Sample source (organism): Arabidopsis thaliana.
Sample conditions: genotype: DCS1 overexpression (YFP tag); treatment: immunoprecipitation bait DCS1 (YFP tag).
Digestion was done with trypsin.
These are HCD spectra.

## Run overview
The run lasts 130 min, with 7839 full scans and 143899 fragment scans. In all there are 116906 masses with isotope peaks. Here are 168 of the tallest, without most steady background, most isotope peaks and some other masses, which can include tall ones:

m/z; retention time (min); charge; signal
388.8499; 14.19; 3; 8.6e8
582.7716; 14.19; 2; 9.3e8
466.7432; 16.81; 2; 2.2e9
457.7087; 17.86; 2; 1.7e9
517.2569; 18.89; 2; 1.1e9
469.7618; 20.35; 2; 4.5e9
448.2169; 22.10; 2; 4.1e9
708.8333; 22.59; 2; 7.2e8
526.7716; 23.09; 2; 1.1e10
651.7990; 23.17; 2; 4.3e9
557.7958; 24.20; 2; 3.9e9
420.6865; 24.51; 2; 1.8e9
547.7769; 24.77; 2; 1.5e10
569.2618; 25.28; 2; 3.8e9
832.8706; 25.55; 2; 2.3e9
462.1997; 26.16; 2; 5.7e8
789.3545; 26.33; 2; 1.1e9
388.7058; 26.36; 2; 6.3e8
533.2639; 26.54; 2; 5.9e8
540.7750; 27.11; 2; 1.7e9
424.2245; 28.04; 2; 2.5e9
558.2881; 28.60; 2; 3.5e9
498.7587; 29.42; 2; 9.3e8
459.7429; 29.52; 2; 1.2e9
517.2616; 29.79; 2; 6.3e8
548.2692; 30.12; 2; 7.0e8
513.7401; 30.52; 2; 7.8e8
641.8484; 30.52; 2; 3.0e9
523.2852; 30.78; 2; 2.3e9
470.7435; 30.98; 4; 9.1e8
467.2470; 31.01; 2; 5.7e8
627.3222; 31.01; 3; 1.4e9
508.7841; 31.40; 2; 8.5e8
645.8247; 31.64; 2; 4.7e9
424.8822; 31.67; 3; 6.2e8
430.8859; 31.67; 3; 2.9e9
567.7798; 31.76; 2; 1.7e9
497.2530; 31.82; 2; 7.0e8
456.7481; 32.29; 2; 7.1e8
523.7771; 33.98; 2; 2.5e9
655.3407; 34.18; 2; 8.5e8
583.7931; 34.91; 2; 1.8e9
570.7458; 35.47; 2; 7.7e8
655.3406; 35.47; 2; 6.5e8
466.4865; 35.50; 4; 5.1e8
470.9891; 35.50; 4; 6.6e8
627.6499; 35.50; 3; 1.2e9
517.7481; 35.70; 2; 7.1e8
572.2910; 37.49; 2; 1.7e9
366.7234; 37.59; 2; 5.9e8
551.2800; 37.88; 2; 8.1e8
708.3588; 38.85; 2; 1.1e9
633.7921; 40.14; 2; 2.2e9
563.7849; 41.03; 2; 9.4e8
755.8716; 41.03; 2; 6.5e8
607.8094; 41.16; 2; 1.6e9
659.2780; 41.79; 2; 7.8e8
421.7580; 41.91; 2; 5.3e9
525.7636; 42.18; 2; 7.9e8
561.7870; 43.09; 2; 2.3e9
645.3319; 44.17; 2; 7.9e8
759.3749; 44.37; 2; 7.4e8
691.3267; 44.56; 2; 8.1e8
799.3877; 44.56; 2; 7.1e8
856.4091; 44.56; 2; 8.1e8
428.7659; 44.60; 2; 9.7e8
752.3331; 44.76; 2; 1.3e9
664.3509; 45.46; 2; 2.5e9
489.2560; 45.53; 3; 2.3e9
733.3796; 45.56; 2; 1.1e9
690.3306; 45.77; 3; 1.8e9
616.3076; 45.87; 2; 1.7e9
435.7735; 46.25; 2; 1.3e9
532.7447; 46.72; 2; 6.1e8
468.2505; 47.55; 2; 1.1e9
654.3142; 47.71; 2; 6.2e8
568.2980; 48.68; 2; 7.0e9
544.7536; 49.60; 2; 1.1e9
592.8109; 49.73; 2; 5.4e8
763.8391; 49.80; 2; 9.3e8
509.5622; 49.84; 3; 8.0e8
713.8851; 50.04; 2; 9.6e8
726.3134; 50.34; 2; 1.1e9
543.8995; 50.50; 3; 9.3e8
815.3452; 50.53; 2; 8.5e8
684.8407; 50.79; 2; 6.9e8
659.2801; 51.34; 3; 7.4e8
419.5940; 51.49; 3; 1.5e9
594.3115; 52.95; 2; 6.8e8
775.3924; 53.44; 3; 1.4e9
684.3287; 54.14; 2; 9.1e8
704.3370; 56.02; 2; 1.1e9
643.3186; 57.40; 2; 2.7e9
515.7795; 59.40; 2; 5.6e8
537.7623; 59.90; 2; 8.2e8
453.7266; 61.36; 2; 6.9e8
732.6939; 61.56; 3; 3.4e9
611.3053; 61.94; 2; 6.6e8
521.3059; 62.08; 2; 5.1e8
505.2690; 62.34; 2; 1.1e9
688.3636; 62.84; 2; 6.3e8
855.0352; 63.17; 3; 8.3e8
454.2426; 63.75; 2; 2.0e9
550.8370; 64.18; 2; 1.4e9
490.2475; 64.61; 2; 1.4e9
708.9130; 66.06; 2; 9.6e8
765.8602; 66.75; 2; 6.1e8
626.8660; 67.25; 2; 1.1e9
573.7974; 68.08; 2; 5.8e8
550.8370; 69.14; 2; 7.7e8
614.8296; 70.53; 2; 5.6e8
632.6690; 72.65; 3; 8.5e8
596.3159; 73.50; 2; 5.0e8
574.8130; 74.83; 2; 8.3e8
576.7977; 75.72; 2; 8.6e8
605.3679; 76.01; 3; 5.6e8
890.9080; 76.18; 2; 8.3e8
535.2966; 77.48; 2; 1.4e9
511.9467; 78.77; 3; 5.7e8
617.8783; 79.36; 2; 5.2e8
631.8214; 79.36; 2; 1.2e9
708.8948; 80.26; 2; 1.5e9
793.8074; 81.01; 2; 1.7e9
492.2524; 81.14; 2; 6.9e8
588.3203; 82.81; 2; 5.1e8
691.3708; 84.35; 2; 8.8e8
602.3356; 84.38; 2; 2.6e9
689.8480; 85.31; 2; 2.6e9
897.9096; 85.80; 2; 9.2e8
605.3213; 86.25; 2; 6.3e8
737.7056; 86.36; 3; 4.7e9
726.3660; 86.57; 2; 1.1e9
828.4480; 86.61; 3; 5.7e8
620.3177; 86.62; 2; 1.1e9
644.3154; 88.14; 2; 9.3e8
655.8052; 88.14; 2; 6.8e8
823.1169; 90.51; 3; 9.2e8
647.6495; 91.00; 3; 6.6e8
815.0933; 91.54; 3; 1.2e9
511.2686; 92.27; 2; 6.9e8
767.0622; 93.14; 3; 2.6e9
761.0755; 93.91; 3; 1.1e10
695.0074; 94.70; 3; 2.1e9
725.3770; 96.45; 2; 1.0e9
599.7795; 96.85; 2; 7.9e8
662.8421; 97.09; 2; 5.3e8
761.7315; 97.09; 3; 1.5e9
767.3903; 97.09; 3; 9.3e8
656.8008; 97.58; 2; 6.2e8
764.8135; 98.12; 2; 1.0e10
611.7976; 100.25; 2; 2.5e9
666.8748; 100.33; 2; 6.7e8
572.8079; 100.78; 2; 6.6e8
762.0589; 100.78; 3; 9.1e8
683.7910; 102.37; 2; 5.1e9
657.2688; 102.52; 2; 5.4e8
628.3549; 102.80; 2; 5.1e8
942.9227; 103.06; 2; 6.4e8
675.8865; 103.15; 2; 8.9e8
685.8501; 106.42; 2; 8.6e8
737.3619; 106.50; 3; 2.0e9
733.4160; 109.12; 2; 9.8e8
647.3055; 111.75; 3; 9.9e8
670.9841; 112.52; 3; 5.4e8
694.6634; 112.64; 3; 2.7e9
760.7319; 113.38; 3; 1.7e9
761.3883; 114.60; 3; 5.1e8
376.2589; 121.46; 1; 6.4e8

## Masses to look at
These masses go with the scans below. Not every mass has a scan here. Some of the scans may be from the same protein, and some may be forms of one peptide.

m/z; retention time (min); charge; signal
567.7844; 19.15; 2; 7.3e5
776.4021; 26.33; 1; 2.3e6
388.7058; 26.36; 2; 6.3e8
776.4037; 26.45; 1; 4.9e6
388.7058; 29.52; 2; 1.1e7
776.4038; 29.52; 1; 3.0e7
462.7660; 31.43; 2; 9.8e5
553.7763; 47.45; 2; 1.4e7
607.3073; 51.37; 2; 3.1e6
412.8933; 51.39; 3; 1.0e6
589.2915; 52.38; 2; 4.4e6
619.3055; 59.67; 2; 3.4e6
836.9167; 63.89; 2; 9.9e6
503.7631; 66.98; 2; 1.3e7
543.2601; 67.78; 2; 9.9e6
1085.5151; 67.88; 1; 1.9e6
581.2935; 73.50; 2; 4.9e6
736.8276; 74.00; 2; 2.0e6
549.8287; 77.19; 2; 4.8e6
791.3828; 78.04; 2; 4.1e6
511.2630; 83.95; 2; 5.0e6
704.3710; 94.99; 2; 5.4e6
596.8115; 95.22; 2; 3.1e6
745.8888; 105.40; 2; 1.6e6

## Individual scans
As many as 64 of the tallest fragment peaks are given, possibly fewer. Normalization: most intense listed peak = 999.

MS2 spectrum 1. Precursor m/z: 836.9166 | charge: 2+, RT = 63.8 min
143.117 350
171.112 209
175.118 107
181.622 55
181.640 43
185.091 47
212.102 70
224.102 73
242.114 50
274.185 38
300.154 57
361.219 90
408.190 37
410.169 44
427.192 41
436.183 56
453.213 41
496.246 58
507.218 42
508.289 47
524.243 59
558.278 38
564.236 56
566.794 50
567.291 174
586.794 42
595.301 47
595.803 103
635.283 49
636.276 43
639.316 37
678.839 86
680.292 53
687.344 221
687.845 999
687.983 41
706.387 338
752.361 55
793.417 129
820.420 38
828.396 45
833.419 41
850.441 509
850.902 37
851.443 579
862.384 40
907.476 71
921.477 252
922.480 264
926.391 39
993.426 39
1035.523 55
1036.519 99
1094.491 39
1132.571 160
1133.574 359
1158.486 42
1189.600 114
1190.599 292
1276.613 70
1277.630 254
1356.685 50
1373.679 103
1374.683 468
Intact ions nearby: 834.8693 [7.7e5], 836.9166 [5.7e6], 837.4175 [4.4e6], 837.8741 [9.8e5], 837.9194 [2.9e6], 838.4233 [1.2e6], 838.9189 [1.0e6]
Fragment assignments:
* 143.117 = a2
* 171.112 = b2
* 175.118 = y1
* 224.102 = int. PSG-H2O
* 242.114 = int. PSG
* 274.185 = y2
* 300.154 = b3
* 361.219 = y3
* 427.192 = int. PNAGS
* 508.289 = y4
* 524.243 = int. PSGPNA
* 558.278 = y11-NH3++
* 566.794 = y11++
* 586.794 = y12-NH3++
* 595.301 = y12++
* 687.344 = y14++
* 706.387 = y6
* 752.361 = b8
* 793.417 = y7
* 828.396 = precursor-NH3++
* 833.419 = y8-NH3
* 850.441 = y8
* 921.477 = y9
* 922.480 = y9 isotope
* 1035.523 = y10
* 1132.571 = y11
* 1189.600 = y12
* 1276.613 = y13
* 1373.679 = y14
Plausible peptides:
#1 GIEPSGPNAGSPTFSVR, 99%
Protein: 3-ketoacyl-CoA synthase 10 (FDH, Q570B4)

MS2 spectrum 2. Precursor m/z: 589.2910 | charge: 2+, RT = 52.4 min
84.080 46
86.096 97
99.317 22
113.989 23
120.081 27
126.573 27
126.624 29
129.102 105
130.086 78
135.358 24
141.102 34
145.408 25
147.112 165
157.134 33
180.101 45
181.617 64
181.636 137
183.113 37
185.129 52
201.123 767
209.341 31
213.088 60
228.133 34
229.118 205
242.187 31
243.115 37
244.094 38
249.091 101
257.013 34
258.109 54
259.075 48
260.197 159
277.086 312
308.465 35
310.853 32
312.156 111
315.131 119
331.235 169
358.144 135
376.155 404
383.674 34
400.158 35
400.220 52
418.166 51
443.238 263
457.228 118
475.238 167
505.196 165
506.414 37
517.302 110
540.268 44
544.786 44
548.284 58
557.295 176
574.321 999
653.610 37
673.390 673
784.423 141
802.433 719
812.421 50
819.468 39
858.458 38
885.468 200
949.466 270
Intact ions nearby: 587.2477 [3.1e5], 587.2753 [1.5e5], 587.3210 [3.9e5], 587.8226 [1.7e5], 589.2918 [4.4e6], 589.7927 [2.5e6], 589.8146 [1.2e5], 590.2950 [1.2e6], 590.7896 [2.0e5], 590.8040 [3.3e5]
Fragment assignments:
* 84.080 = imm(K-NH3)
* 86.096 = imm(L/I)
* 129.102 = y1-H2O
* 130.086 = y1-NH3
* 147.112 = y1
* 157.134 = int. AL-CO
* 185.129 = int. AL
* 201.123 = a2
* 229.118 = b2
* 242.187 = y2-H2O
* 244.094 = int. GGE
* 249.091 = int. M(+15.99)E-CO
* 258.109 = int. GEA
* 259.075 = int. M(+15.99)E-H2O
* 260.197 = y2
* 277.086 = int. M(+15.99)E
* 312.156 = b3-CH4SO
* 315.131 = int. GGEA
* 331.235 = y3
* 358.144 = b3-H2O
* 376.155 = b3
* 443.238 = y9-CH4SO++
* 475.238 = y9++
* 505.196 = b4
* 517.302 = y5
* 540.268 = b5-CH4SO
* 557.295 = y6-NH3
* 574.321 = y6
* 673.390 = y7
* 784.423 = y8-H2O
* 802.433 = y8
* 885.468 = y9-CH4SO
* 949.466 = y9
Plausible peptides:
#1 DLM(+15.99)EVGGEALK, 99%
Protein: 3-ketoacyl-CoA synthase 10 (FDH, Q570B4)

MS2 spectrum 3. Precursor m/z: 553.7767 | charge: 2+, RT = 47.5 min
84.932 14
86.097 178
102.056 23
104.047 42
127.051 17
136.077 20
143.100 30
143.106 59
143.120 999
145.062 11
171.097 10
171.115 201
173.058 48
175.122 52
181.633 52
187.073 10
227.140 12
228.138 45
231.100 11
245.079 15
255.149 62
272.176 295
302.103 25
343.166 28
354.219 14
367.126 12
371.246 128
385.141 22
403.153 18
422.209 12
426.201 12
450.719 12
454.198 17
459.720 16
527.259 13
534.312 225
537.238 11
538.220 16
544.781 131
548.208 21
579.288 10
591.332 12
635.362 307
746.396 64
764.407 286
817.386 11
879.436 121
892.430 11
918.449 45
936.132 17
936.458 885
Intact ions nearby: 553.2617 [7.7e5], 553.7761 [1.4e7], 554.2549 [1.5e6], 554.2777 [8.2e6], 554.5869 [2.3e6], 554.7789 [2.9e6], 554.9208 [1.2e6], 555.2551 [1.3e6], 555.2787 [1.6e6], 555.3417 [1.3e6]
Fragment assignments:
* 86.097 = imm(L/I)
* 102.056 = imm(E)
* 136.077 = imm(Y)
* 143.120 = a2
* 145.062 = int. GD-CO
* 171.115 = b2
* 173.058 = int. GD
* 175.122 = y1
* 228.138 = b3
* 231.100 = int. ET
* 245.079 = int. DE
* 255.149 = y2-NH3
* 272.176 = y2
* 302.103 = int. GDE
* 343.166 = b4
* 354.219 = y3-NH3
* 371.246 = y3
* 403.153 = int. GDET
* 454.198 = b5-H2O
* 534.312 = y4
* 544.781 = precursor-H2O++
* 635.362 = y5
* 746.396 = y6-H2O
* 764.407 = y6
* 817.386 = b8-H2O
* 879.436 = y7
* 918.449 = y8-H2O
* 936.458 = y8
Plausible peptides:
#1 GIGDETYVPR, 99%
Protein: 3-ketoacyl-CoA synthase 10 (FDH, Q570B4)

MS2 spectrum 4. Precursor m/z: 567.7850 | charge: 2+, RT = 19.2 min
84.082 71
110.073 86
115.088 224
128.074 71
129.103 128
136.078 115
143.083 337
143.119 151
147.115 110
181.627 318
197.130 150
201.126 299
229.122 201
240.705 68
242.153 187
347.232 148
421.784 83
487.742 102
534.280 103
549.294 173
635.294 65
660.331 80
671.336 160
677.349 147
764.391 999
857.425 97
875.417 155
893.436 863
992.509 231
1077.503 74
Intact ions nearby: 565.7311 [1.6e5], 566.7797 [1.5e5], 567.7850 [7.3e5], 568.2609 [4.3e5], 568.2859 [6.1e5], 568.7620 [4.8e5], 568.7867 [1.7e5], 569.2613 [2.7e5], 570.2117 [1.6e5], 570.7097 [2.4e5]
Fragment assignments:
* 84.082 = imm(K-NH3)
* 115.088 = a2
* 129.103 = y1-H2O
* 143.083 = b2
* 147.115 = y1
* 201.126 = int. SI
* 229.122 = int. VE
* 242.153 = b3
* 347.232 = y3
* 487.742 = y9-H2O++
* 549.294 = y5
* 660.331 = y6-NH3
* 677.349 = y6
* 764.391 = y7
* 875.417 = y8-H2O
* 893.436 = y8
* 992.509 = y9
Plausible peptides:
#1 AAVESQSDSIK, 99%
Protein: Protein NRT1/ PTR FAMILY 8.1 (NPF8.1, Q9M390)

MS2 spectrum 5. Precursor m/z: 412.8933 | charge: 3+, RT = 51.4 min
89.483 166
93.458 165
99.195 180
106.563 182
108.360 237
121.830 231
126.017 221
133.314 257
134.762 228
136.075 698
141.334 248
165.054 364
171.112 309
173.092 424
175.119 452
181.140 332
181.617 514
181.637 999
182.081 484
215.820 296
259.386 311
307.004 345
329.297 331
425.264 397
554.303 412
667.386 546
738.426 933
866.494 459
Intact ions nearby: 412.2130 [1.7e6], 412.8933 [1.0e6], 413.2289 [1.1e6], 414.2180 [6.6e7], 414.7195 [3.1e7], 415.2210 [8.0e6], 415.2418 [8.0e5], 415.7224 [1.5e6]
Fragment assignments:
* 171.112 = b2
* 175.119 = y1
* 425.264 = y3
* 554.303 = y4
* 667.386 = y5
* 738.426 = y6
* 866.494 = y7
Plausible peptides:
#1 VAAEQALEHLR, 99%
Protein: Protein GRIP (GRIP, Q8S2T0)

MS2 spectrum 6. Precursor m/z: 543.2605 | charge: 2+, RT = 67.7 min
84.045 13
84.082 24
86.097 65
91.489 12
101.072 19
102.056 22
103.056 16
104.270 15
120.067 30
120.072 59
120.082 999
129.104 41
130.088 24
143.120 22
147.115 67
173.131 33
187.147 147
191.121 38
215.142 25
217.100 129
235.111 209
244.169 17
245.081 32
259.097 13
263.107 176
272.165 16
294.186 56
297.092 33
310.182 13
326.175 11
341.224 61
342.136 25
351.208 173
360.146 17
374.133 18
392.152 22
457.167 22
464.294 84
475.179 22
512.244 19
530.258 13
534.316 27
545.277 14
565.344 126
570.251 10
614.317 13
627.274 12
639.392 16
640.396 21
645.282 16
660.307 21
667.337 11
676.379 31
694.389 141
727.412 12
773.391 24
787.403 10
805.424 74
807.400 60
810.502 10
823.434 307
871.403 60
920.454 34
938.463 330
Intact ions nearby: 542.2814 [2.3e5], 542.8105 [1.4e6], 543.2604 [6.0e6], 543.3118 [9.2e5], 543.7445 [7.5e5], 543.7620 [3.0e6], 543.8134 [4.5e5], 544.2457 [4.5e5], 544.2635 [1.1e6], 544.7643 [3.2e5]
Fragment assignments:
* 84.045 = imm(E-H2O)
* 84.082 = imm(K-NH3)
* 86.097 = imm(L/I)
* 102.056 = imm(E)
* 120.082 = imm(F)
* 129.104 = y1-H2O
* 130.088 = y1-NH3
* 147.115 = y1
* 187.147 = int. TL-CO
* 215.142 = int. TL
* 235.111 = a2
* 245.081 = int. DE
* 259.097 = int. EE
* 263.107 = b2
* 272.165 = int. TLG
* 294.186 = y2
* 342.136 = int. EET-H2O
* 351.208 = y3
* 360.146 = int. EET
* 392.152 = b3
* 464.294 = y4
* 475.179 = int. DEET
* 565.344 = y5
* 676.379 = y6-H2O
* 694.389 = y6
* 805.424 = y7-H2O
* 823.434 = y7
* 920.454 = y8-H2O
* 938.463 = y8
Plausible peptides:
#1 FDEETLGFK, 99%
Protein: 3-ketoacyl-CoA synthase 10 (FDH, Q570B4)

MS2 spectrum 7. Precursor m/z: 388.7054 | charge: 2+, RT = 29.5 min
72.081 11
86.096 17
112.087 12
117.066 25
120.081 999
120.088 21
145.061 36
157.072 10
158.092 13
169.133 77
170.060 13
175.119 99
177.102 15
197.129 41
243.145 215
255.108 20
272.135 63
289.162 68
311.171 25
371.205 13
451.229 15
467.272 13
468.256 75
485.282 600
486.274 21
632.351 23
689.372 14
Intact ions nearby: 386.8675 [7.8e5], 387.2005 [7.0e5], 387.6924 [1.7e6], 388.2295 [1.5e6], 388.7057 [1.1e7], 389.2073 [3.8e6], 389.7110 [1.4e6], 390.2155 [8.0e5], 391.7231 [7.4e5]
Fragment assignments:
* 72.081 = imm(V)
* 112.087 = imm(R-NH3)
* 117.066 = a2
* 120.081 = imm(F)
* 145.061 = b2
* 158.092 = y1-NH3
* 169.133 = int. PV-CO
* 175.119 = y1
* 197.129 = int. PV
* 243.145 = y4++
* 272.135 = y2-NH3
* 289.162 = y2
* 311.171 = int. PVN
* 371.205 = y3-NH3
* 467.272 = y4-H2O
* 468.256 = y4-NH3
* 485.282 = y4
* 632.351 = y5
* 689.372 = y6
Plausible peptides:
#1 SGFPVNR, 99%
Protein: L-lactate dehydrogenase (Q8LBD5)

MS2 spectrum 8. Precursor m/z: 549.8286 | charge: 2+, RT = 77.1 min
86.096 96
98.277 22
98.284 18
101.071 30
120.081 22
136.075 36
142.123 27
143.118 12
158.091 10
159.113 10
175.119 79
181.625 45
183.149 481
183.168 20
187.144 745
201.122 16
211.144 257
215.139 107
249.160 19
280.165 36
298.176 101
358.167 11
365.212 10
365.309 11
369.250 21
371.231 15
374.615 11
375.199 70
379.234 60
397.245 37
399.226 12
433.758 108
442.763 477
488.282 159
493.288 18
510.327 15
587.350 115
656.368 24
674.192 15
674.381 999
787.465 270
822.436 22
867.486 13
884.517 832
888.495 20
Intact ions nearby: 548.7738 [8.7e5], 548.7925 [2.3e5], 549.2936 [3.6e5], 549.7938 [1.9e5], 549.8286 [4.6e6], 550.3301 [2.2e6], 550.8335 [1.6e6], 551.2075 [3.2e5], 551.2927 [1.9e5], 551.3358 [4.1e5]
Fragment assignments:
* 86.096 = imm(L/I)
* 158.091 = y1-NH3
* 175.119 = y1
* 183.149 = int. IP-CO
* 187.144 = a2
* 201.122 = int. LS
* 211.144 = int. IP
* 215.139 = b2
* 280.165 = int. PLS-H2O
* 298.176 = int. PLS
* 358.167 = y3-NH3
* 371.231 = int. SVIA
* 375.199 = y3
* 397.245 = int. PLSV
* 433.758 = y8-H2O++
* 442.763 = y8++
* 488.282 = y4
* 510.327 = int. PLSVI
* 587.350 = y5
* 656.368 = y6-H2O
* 674.381 = y6
* 787.465 = y7
* 867.486 = y8-NH3
* 884.517 = y8
Plausible peptides:
#1 TIPLSVIAER, 99%
Protein: 26S proteasome non-ATPase regulatory subunit 13 homolog B (RPN9B, Q8GYA6)

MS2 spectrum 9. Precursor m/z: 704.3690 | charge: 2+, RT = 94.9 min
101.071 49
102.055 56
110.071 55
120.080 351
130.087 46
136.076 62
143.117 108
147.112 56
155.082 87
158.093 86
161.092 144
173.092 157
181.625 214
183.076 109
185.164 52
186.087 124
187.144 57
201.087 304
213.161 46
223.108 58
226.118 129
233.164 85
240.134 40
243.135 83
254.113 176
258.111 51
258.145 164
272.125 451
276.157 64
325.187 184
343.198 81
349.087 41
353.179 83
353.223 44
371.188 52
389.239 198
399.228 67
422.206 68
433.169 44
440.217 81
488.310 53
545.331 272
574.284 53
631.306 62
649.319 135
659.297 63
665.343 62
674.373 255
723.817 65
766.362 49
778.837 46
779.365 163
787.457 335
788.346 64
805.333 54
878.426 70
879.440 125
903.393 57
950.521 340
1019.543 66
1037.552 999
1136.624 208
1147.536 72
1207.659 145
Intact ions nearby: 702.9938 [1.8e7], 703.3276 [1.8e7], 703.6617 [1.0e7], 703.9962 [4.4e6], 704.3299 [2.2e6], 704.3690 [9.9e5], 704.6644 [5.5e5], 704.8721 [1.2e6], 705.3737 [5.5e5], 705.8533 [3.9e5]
Fragment assignments:
* 102.055 = a1
* 130.087 = y1-NH3
* 136.076 = imm(Y)
* 147.112 = y1
* 173.092 = a2
* 183.076 = b2-H2O
* 185.164 = int. VI-CO
* 201.087 = b2
* 213.161 = int. VI
* 243.135 = int. LE
* 254.113 = b3-H2O
* 258.145 = y2-H2O
* 272.125 = b3
* 276.157 = y2
* 343.198 = a4
* 353.179 = b4-H2O
* 371.188 = b4
* 389.239 = y3
* 440.217 = b5-H2O
* 488.310 = y4
* 545.331 = y5
* 674.373 = y6
* 787.457 = y7
* 950.521 = y8
* 1019.543 = y9-H2O
* 1037.552 = y9
* 1136.624 = y10
* 1207.659 = y11
Plausible peptides:
#1 EAAVSYLEGVIEK, 99%
Protein: 26S proteasome non-ATPase regulatory subunit 13 homolog B (RPN9B, Q8GYA6)

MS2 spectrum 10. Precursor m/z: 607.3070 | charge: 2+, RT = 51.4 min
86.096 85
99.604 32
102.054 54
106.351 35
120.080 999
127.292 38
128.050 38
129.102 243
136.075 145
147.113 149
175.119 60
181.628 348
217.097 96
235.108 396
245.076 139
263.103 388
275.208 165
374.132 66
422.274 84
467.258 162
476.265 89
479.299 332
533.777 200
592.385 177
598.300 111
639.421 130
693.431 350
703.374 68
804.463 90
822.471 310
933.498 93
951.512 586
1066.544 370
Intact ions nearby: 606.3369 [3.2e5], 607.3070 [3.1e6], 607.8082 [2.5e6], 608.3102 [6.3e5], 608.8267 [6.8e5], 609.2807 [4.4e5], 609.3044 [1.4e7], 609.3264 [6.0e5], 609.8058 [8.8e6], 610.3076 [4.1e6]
Compared with scan 6, this peptide measures about 128.09 Da heavier. Shared peaks include that scan's b2 and y1. Shifted by that mass: scan 6's y2 to 422.274 (y3 here), y3 to 479.299 (y4 here), y4 to 592.385 (y5 here), y5 to 693.431 (y6 here), y6 to 822.471 (y7 here).
Fragment assignments:
* 86.096 = imm(L/I)
* 102.054 = imm(E)
* 120.080 = imm(F)
* 129.102 = y1-H2O
* 147.113 = y1
* 235.108 = a2
* 245.076 = int. DE
* 263.103 = b2
* 275.208 = y2
* 374.132 = b3-H2O
* 422.274 = y3
* 467.258 = y8-H2O++
* 476.265 = y8++
* 479.299 = y4
* 533.777 = y9++
* 592.385 = y5
* 598.300 = precursor-H2O++
* 693.431 = y6
* 804.463 = y7-H2O
* 822.471 = y7
* 933.498 = y8-H2O
* 951.512 = y8
* 1066.544 = y9
Plausible peptides:
#1 FDEETLGFKK, 99%
Protein: 3-ketoacyl-CoA synthase 10 (FDH, Q570B4)

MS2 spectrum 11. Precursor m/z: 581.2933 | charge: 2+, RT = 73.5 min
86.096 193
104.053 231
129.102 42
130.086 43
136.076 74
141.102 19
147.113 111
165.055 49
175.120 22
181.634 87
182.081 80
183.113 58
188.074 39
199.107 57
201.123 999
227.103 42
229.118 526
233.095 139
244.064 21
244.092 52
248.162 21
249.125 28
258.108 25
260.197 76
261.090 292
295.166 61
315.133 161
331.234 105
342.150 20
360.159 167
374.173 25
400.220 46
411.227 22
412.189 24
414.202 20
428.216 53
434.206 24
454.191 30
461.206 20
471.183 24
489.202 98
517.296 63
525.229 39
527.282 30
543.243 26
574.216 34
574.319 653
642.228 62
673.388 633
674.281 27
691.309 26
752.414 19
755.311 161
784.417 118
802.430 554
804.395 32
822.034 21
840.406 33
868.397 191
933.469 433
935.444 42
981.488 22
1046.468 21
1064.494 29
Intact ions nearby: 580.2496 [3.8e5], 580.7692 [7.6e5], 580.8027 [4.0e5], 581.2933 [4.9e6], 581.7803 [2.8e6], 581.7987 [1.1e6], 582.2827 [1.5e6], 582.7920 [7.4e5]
Against scan 2, the neutral mass is about 16.00 Da lighter. Shared peaks include scan 2's b2, y1, y2, y3, y5, y6, y7 and y8. Shifted by that mass: that scan's b3 to 360.159, b4 to 489.202, y9 to 933.469.
Fragment assignments:
* 86.096 = imm(L/I)
* 104.053 = imm(M)
* 129.102 = y1-H2O
* 130.086 = y1-NH3
* 147.113 = y1
* 201.123 = a2
* 229.118 = b2
* 233.095 = int. ME-CO
* 244.092 = int. GGE
* 258.108 = int. GEA
* 260.197 = y2
* 261.090 = int. ME
* 331.234 = y3
* 342.150 = b3-H2O
* 360.159 = b3
* 374.173 = int. LME
* 461.206 = a4
* 489.202 = b4
* 517.296 = y5
* 574.319 = y6
* 673.388 = y7
* 784.417 = y8-H2O
* 802.430 = y8
* 933.469 = y9
Plausible peptides:
#1 DLMEVGGEALK, 99%
Protein: 3-ketoacyl-CoA synthase 10 (FDH, Q570B4)

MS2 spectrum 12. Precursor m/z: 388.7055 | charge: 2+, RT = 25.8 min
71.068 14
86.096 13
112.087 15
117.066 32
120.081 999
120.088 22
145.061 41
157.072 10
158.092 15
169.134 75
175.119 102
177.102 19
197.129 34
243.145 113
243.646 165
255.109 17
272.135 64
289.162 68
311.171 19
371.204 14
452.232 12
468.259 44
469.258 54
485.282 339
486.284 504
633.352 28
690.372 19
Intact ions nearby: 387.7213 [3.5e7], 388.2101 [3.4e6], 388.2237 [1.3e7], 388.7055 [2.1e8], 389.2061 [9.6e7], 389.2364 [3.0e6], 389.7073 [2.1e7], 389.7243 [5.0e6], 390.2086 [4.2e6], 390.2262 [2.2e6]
The same precursor as scan 7, but 4 min earlier. The peaks in common include that scan's b2, y1, y2, y4 and y4++.
Fragment assignments:
* 112.087 = imm(R-NH3)
* 117.066 = a2
* 120.081 = imm(F)
* 145.061 = b2
* 158.092 = y1-NH3
* 169.134 = int. PV-CO
* 175.119 = y1
* 197.129 = int. PV
* 243.145 = y4++
* 272.135 = y2-NH3
* 289.162 = y2
* 311.171 = int. PVN
* 371.204 = y3-NH3
* 468.259 = y4-NH3
* 485.282 = y4
Plausible peptides:
#1 SGFPVNR, 95%
Protein: L-lactate dehydrogenase (Q8LBD5)

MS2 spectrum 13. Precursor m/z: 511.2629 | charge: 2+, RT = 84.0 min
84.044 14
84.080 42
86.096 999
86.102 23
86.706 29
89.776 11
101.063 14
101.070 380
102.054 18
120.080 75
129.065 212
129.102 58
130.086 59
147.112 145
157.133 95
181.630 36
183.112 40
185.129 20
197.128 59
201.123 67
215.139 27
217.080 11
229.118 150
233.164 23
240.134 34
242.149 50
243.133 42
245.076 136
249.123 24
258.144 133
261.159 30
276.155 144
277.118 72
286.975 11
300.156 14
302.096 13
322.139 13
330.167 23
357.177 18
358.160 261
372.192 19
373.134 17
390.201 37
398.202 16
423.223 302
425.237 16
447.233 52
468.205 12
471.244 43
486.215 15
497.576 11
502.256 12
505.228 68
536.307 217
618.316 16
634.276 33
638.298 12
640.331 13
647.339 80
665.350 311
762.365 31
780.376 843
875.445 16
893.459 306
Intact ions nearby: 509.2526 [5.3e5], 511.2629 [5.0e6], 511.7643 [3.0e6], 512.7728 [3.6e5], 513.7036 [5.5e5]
Fragment assignments:
* 84.044 = imm(E-H2O)
* 84.080 = imm(K-NH3)
* 86.096 = imm(L/I)
* 101.070 = a2
* 102.054 = imm(E)
* 120.080 = imm(F)
* 129.065 = b2
* 129.102 = y1-H2O
* 130.086 = y1-NH3
* 147.112 = y1
* 157.133 = int. AL-CO
* 185.129 = int. AL
* 201.123 = int. LD-CO
* 215.139 = int. EL-CO
* 217.080 = int. DE-CO
* 229.118 = int. LD
* 233.164 = int. LF-CO
* 242.149 = b3
* 243.133 = int. EL
* 245.076 = int. DE
* 249.123 = int. FE-CO
* 258.144 = y2-H2O
* 261.159 = int. LF
* 276.155 = y2
* 277.118 = int. FE
* 300.156 = int. ALD
* 357.177 = b4
* 358.160 = int. LDE
* 372.192 = int. ELF-H2O
* 390.201 = int. ELF
* 423.223 = y3
* 447.233 = y7++
* 468.205 = b5-H2O
* 471.244 = int. LDEL
* 486.215 = b5
* 502.256 = precursor-H2O++
* 505.228 = int. DELF
* 536.307 = y4
* 647.339 = y5-H2O
* 665.350 = y5
* 762.365 = y6-H2O
* 780.376 = y6
* 875.445 = y7-H2O
* 893.459 = y7
Plausible peptides:
#1 GALDELFEK, 99%
Protein: 3-ketoacyl-CoA synthase 10 (FDH, Q570B4)

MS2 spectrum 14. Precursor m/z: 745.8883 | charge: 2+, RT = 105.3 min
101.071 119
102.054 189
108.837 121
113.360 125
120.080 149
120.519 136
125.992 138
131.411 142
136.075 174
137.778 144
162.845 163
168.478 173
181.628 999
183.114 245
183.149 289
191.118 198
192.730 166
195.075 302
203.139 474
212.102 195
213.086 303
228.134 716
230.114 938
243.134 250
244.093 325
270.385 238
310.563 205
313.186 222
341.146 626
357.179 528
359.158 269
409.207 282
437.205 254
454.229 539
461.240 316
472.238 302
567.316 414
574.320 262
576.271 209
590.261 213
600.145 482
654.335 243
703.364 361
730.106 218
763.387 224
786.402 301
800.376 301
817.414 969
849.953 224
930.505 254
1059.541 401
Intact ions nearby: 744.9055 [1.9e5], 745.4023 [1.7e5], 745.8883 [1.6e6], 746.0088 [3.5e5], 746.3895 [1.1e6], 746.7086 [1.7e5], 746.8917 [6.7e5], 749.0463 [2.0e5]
Fragment assignments:
* 101.071 = imm(Q)
* 102.054 = imm(E)
* 136.075 = imm(Y)
* 203.139 = y2
* 228.134 = b2
* 313.186 = y3-H2O
* 341.146 = int. NEP
* 357.179 = b3
* 359.158 = int. ETQ
* 437.205 = b4-NH3
* 454.229 = b4
* 461.240 = int. PISY
* 567.316 = b5
* 654.335 = b6
* 703.364 = int. PISYIE
* 800.376 = b7-NH3
* 817.414 = b7
* 930.505 = b8
* 1059.541 = b9
Plausible peptides:
#1 INEPISYIETQIA, 99%
Protein: 26S proteasome non-ATPase regulatory subunit 13 homolog B (RPN9B, Q8GYA6)

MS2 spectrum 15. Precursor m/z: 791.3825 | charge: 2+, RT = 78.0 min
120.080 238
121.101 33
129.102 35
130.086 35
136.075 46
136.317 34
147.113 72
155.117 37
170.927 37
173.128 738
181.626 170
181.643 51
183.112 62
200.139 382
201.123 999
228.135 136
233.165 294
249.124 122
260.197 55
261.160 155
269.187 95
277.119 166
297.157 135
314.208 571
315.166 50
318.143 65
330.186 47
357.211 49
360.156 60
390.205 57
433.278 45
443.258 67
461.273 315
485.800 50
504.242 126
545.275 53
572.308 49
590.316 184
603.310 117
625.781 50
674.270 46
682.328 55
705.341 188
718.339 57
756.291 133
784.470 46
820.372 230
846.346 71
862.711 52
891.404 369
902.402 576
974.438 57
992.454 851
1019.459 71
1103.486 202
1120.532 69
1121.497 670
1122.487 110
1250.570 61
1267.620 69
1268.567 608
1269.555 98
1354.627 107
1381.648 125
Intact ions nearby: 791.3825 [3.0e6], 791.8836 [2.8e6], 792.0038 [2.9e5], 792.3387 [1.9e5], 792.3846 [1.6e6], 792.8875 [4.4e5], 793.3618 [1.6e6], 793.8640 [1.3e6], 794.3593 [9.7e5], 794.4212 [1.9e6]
Fragment assignments:
* 120.080 = imm(F)
* 129.102 = y1-H2O
* 130.086 = y1-NH3
* 147.113 = y1
* 173.128 = a2
* 183.112 = b2-H2O
* 200.139 = int. NI-CO
* 201.123 = b2
* 228.135 = int. NI
* 233.165 = int. LF-CO
* 249.124 = int. FE-CO
* 260.197 = y2
* 261.160 = int. LF
* 277.119 = int. FE
* 297.157 = int. SNI-H2O
* 314.208 = b3
* 315.166 = int. SNI
* 357.211 = y3-NH3
* 390.205 = int. LFE
* 433.278 = a4
* 443.258 = y4-H2O
* 461.273 = b4
* 572.308 = b5-H2O
* 590.316 = b5
* 625.781 = y11-H2O++
* 682.328 = y12-H2O++
* 705.341 = y6
* 820.372 = y7
* 891.404 = y8
* 974.438 = b9-H2O
* 992.454 = b9
* 1103.486 = b10-H2O
* 1121.497 = b10
* 1268.567 = y11
* 1381.648 = y12
Plausible peptides:
#1 SLLFETADDESNIK, 99%
Protein: Protein NRT1/ PTR FAMILY 8.1 (NPF8.1, Q9M390)

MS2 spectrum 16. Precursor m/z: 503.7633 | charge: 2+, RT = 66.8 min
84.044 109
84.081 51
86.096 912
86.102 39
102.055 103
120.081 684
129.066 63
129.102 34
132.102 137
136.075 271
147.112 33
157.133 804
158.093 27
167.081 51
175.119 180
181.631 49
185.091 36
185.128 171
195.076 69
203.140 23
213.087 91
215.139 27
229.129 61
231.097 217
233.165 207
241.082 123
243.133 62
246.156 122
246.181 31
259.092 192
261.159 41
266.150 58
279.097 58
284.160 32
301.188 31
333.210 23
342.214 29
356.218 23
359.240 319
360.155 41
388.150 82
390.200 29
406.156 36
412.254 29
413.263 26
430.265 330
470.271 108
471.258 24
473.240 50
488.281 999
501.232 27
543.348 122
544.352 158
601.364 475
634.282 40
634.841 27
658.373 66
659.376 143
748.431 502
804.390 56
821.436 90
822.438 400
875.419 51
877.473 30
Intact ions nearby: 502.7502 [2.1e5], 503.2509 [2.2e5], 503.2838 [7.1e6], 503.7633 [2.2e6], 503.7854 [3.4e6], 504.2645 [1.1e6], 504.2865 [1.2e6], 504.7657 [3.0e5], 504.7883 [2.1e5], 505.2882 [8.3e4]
Fragment assignments:
* 84.044 = imm(E-H2O)
* 86.096 = imm(L/I)
* 102.055 = a1
* 120.081 = imm(F)
* 158.093 = y1-NH3
* 175.119 = y1
* 215.139 = int. IE-CO
* 229.129 = y2-NH3
* 231.097 = a2
* 233.165 = int. FI-CO
* 241.082 = b2-H2O
* 243.133 = int. IE
* 246.156 = y2
* 259.092 = b2
* 261.159 = int. FI
* 301.188 = y5++
* 342.214 = y3-NH3
* 356.218 = int. IEL
* 359.240 = y3
* 388.150 = b3-H2O
* 390.200 = int. EFI
* 406.156 = b3
* 470.271 = y4-H2O
* 471.258 = y4-NH3
* 488.281 = y4
* 501.232 = b4-H2O
* 601.364 = y5
* 748.431 = y6
* 877.473 = y7
Plausible peptides:
#1 EEFIELAR, 99%
Protein: 3-ketoacyl-CoA synthase 10 (FDH, Q570B4)
Likely co-fragmented peptide: AIYDIPSVK, 2+, precursor 503.28. Ions: y1 147.112, b2 185.128, y2 246.181, y3 333.210, y4 430.265, y5 543.348, y6 658.373, y7 821.436

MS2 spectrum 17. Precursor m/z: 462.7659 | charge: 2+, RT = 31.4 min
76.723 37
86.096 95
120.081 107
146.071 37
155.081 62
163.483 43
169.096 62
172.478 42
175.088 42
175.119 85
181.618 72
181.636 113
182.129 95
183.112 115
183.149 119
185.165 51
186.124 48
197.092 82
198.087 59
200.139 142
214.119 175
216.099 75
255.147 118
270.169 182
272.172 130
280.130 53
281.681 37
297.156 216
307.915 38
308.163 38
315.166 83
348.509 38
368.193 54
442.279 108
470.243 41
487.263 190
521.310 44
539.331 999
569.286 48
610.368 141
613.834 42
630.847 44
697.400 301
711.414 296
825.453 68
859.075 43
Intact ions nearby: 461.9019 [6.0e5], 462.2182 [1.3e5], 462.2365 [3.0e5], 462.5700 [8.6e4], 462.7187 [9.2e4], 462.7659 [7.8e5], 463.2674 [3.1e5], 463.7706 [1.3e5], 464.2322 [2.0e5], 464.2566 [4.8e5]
Fragment assignments:
* 86.096 = imm(L/I)
* 155.081 = int. PG
* 169.096 = int. AP
* 175.119 = y1
* 186.124 = a2
* 197.092 = b2-NH3
* 198.087 = int. NT-H2O
* 214.119 = b2
* 216.099 = int. NT
* 255.147 = y2-NH3
* 270.169 = y5++
* 272.172 = y2
* 297.156 = b3-H2O
* 315.166 = b3
* 368.193 = b4-H2O
* 442.279 = y4
* 539.331 = y5
* 610.368 = y6
* 711.414 = y7
* 825.453 = y8
Plausible peptides:
#1 VNTAPGIPR, 99%
Protein: Probable beta-D-xylosidase 7 (BXL7, Q9SGZ5)

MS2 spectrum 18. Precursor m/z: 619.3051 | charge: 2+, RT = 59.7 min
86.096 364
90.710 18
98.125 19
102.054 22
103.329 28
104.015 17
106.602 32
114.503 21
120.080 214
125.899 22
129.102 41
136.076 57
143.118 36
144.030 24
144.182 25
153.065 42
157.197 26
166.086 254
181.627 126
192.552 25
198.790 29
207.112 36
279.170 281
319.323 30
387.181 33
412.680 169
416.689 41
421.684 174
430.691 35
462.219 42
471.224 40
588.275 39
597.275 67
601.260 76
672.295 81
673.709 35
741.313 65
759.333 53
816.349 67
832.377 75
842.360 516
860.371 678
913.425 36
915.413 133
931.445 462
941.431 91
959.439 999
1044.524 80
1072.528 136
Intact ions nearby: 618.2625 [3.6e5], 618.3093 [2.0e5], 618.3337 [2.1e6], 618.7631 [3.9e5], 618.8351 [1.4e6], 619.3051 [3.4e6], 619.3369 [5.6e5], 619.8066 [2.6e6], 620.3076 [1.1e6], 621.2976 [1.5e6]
Fragment assignments:
* 86.096 = imm(L/I)
* 102.054 = a1
* 120.080 = imm(F)
* 166.086 = y1
* 279.170 = y2
* 421.684 = b8-H2O++
* 430.691 = b8++
* 471.224 = b9-H2O++
* 601.260 = b5
* 672.295 = b6
* 741.313 = b7-H2O
* 759.333 = b7
* 832.377 = a8
* 842.360 = b8-H2O
* 860.371 = b8
* 931.445 = a9
* 941.431 = b9-H2O
* 959.439 = b9
* 1072.528 = b10
Plausible peptides:
#1 EGREEASTVIF, 99%
Protein: 3-ketoacyl-CoA synthase 10 (FDH, Q570B4)

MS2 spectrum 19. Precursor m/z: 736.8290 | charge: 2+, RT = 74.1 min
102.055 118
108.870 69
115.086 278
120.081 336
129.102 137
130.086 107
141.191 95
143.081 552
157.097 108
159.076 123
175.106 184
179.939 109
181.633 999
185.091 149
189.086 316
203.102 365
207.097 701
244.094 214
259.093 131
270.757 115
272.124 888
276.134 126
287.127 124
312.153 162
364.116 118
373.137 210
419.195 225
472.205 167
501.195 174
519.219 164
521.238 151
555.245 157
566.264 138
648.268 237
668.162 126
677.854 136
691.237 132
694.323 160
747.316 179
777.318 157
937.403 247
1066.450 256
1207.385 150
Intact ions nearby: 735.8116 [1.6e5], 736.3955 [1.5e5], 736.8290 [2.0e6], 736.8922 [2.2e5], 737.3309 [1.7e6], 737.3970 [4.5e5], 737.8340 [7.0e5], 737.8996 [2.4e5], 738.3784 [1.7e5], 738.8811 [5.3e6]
Fragment assignments:
* 102.055 = imm(E)
* 115.086 = a2
* 120.081 = imm(F)
* 143.081 = b2
* 175.106 = int. TT-CO
* 185.091 = int. TT-H2O
* 189.086 = y2-H2O
* 203.102 = int. TT
* 207.097 = y2
* 244.094 = int. NE
* 259.093 = int. EE
* 272.124 = b3
* 276.134 = int. FQ
* 373.137 = int. NEE
* 419.195 = b4
* 472.205 = int. NEEV
* 501.195 = int. QNEE
* 519.219 = int. FQNE
* 566.264 = b5
* 694.323 = b6
* 937.403 = b8
* 1066.450 = b9
Plausible peptides:
#1 AAEFFQNEEVTTS, 99%
Protein: Alpha-soluble NSF attachment protein 2 (ASNAP2, Q9SPE6)

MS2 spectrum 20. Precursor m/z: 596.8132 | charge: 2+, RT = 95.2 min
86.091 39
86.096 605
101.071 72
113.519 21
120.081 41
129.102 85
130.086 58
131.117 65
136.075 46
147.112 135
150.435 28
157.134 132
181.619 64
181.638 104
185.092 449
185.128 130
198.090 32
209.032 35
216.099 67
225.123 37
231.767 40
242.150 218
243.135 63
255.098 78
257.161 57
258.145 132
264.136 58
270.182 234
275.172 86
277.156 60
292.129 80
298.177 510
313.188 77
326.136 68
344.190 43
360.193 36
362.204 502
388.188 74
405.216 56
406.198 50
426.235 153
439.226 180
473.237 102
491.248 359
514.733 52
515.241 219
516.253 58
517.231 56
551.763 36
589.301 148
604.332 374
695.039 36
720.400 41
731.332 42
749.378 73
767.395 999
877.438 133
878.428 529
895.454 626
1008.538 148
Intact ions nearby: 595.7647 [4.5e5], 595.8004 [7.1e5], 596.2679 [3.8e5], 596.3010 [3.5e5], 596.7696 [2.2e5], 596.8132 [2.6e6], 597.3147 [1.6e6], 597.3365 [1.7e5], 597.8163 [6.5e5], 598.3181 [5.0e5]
Fragment assignments:
* 86.096 = imm(L/I)
* 101.071 = imm(Q)
* 129.102 = y1-H2O
* 130.086 = y1-NH3
* 136.075 = imm(Y)
* 147.112 = y1
* 157.134 = int. AL-CO
* 185.092 = b2
* 185.128 = int. AL
* 216.099 = int. SQ
* 225.123 = int. LE-H2O
* 242.150 = int. LQ
* 243.135 = int. LE
* 257.161 = y2-H2O
* 258.145 = y2-NH3
* 264.136 = int. QY-CO
* 270.182 = a3
* 275.172 = y2
* 277.156 = int. YL
* 292.129 = int. QY
* 298.177 = b3
* 313.188 = int. ALQ
* 344.190 = y3-H2O
* 362.204 = y3
* 388.188 = int. YLE-H2O
* 405.216 = int. LQY
* 406.198 = int. YLE
* 426.235 = b4
* 439.226 = y7-H2O++
* 473.237 = y4-H2O
* 491.248 = y4
* 589.301 = b5
* 604.332 = y5
* 749.378 = y6-H2O
* 767.395 = y6
* 877.438 = y7-H2O
* 878.428 = y7-NH3
* 895.454 = y7
* 1008.538 = y8
Plausible peptides:
#1 (+42.01)-AALQYLESQK, 99%
Protein: 26S proteasome non-ATPase regulatory subunit 13 homolog B (RPN9B, Q8GYA6)

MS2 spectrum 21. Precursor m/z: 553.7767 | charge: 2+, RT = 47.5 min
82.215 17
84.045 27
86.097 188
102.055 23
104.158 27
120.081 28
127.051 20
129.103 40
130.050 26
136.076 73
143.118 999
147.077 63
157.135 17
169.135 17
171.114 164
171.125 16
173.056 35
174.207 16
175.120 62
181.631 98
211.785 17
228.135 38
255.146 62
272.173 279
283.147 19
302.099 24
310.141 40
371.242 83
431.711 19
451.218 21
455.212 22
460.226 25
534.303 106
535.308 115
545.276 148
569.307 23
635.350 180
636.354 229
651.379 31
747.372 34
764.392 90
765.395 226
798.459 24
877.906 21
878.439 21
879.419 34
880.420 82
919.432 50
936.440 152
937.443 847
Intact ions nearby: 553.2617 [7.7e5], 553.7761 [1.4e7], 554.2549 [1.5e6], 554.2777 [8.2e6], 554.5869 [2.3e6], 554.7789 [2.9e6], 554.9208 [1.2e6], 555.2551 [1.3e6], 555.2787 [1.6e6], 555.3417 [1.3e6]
The same precursor as scan 3 and at about the same time. Shared peaks include scan 3's y1, y2, y3, y4, y5, y6, y7 and y8.
Fragment assignments:
* 84.045 = imm(E-H2O)
* 86.097 = imm(L/I)
* 102.055 = imm(E)
* 136.076 = imm(Y)
* 143.118 = a2
* 171.114 = b2
* 173.056 = int. GD
* 175.120 = y1
* 228.135 = b3
* 255.146 = y2-NH3
* 272.173 = y2
* 302.099 = int. GDE
* 371.242 = y3
* 534.303 = y4
* 635.350 = y5
* 747.372 = y6-NH3
* 764.392 = y6
* 879.419 = y7
* 919.432 = y8-NH3
* 936.440 = y8
Plausible peptides:
#1 GIGDETYVPR, 99%
Protein: 3-ketoacyl-CoA synthase 10 (FDH, Q570B4)

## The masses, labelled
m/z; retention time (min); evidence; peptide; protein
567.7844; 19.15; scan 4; AAVESQSDSIK; NPF8.1
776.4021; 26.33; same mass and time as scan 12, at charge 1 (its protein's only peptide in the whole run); SGFPVNR; L-lactate dehydrogenase (Q8LBD5) (rests on one peptide)
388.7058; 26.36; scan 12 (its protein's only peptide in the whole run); SGFPVNR; L-lactate dehydrogenase (Q8LBD5) (rests on one peptide)
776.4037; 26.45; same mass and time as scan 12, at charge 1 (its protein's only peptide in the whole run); SGFPVNR; L-lactate dehydrogenase (Q8LBD5) (rests on one peptide)
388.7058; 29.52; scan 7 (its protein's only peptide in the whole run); SGFPVNR; L-lactate dehydrogenase (Q8LBD5) (rests on one peptide)
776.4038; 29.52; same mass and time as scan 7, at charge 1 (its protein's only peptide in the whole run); SGFPVNR; L-lactate dehydrogenase (Q8LBD5) (rests on one peptide)
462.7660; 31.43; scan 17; VNTAPGIPR; BXL7
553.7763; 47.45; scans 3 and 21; GIGDETYVPR; FDH
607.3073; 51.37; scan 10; FDEETLGFKK; FDH
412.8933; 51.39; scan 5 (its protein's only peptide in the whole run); VAAEQALEHLR; GRIP (rests on one peptide)
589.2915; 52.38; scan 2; DLM(+15.99)EVGGEALK; FDH
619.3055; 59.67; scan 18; EGREEASTVIF; FDH
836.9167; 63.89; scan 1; GIEPSGPNAGSPTFSVR; FDH
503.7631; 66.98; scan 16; EEFIELAR; FDH
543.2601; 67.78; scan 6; FDEETLGFK; FDH
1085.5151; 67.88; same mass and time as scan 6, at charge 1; FDEETLGFK; FDH
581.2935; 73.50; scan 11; DLMEVGGEALK; FDH
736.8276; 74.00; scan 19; AAEFFQNEEVTTS; ASNAP2
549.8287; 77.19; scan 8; TIPLSVIAER; RPN9B
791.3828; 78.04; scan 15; SLLFETADDESNIK; NPF8.1
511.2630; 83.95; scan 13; GALDELFEK; FDH
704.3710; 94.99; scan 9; EAAVSYLEGVIEK; RPN9B
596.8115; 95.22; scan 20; (+42.01)-AALQYLESQK; RPN9B
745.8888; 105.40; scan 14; INEPISYIETQIA; RPN9B

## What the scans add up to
- Scans 1, 2, 3, 6, 10, 11, 13, 16, 18 and 21: 8 peptides of 3-ketoacyl-CoA synthase 10 (FDH, Q570B4). These scans cover residues 18-34, 140-147, 152-161, 168-177, 190-209 and 364-374 of its 550 residues.
- Scans 4 and 15: 2 peptides of Protein NRT1/ PTR FAMILY 8.1 (NPF8.1, Q9M390). These scans cover residues 268-281 and 298-308 of its 570 residues.
- Scans 8, 9, 14 and 20: 4 peptides of 26S proteasome non-ATPase regulatory subunit 13 homolog B (RPN9B, Q8GYA6). These scans cover residues 2-11, 90-102, 111-123 and 299-308 of its 386 residues.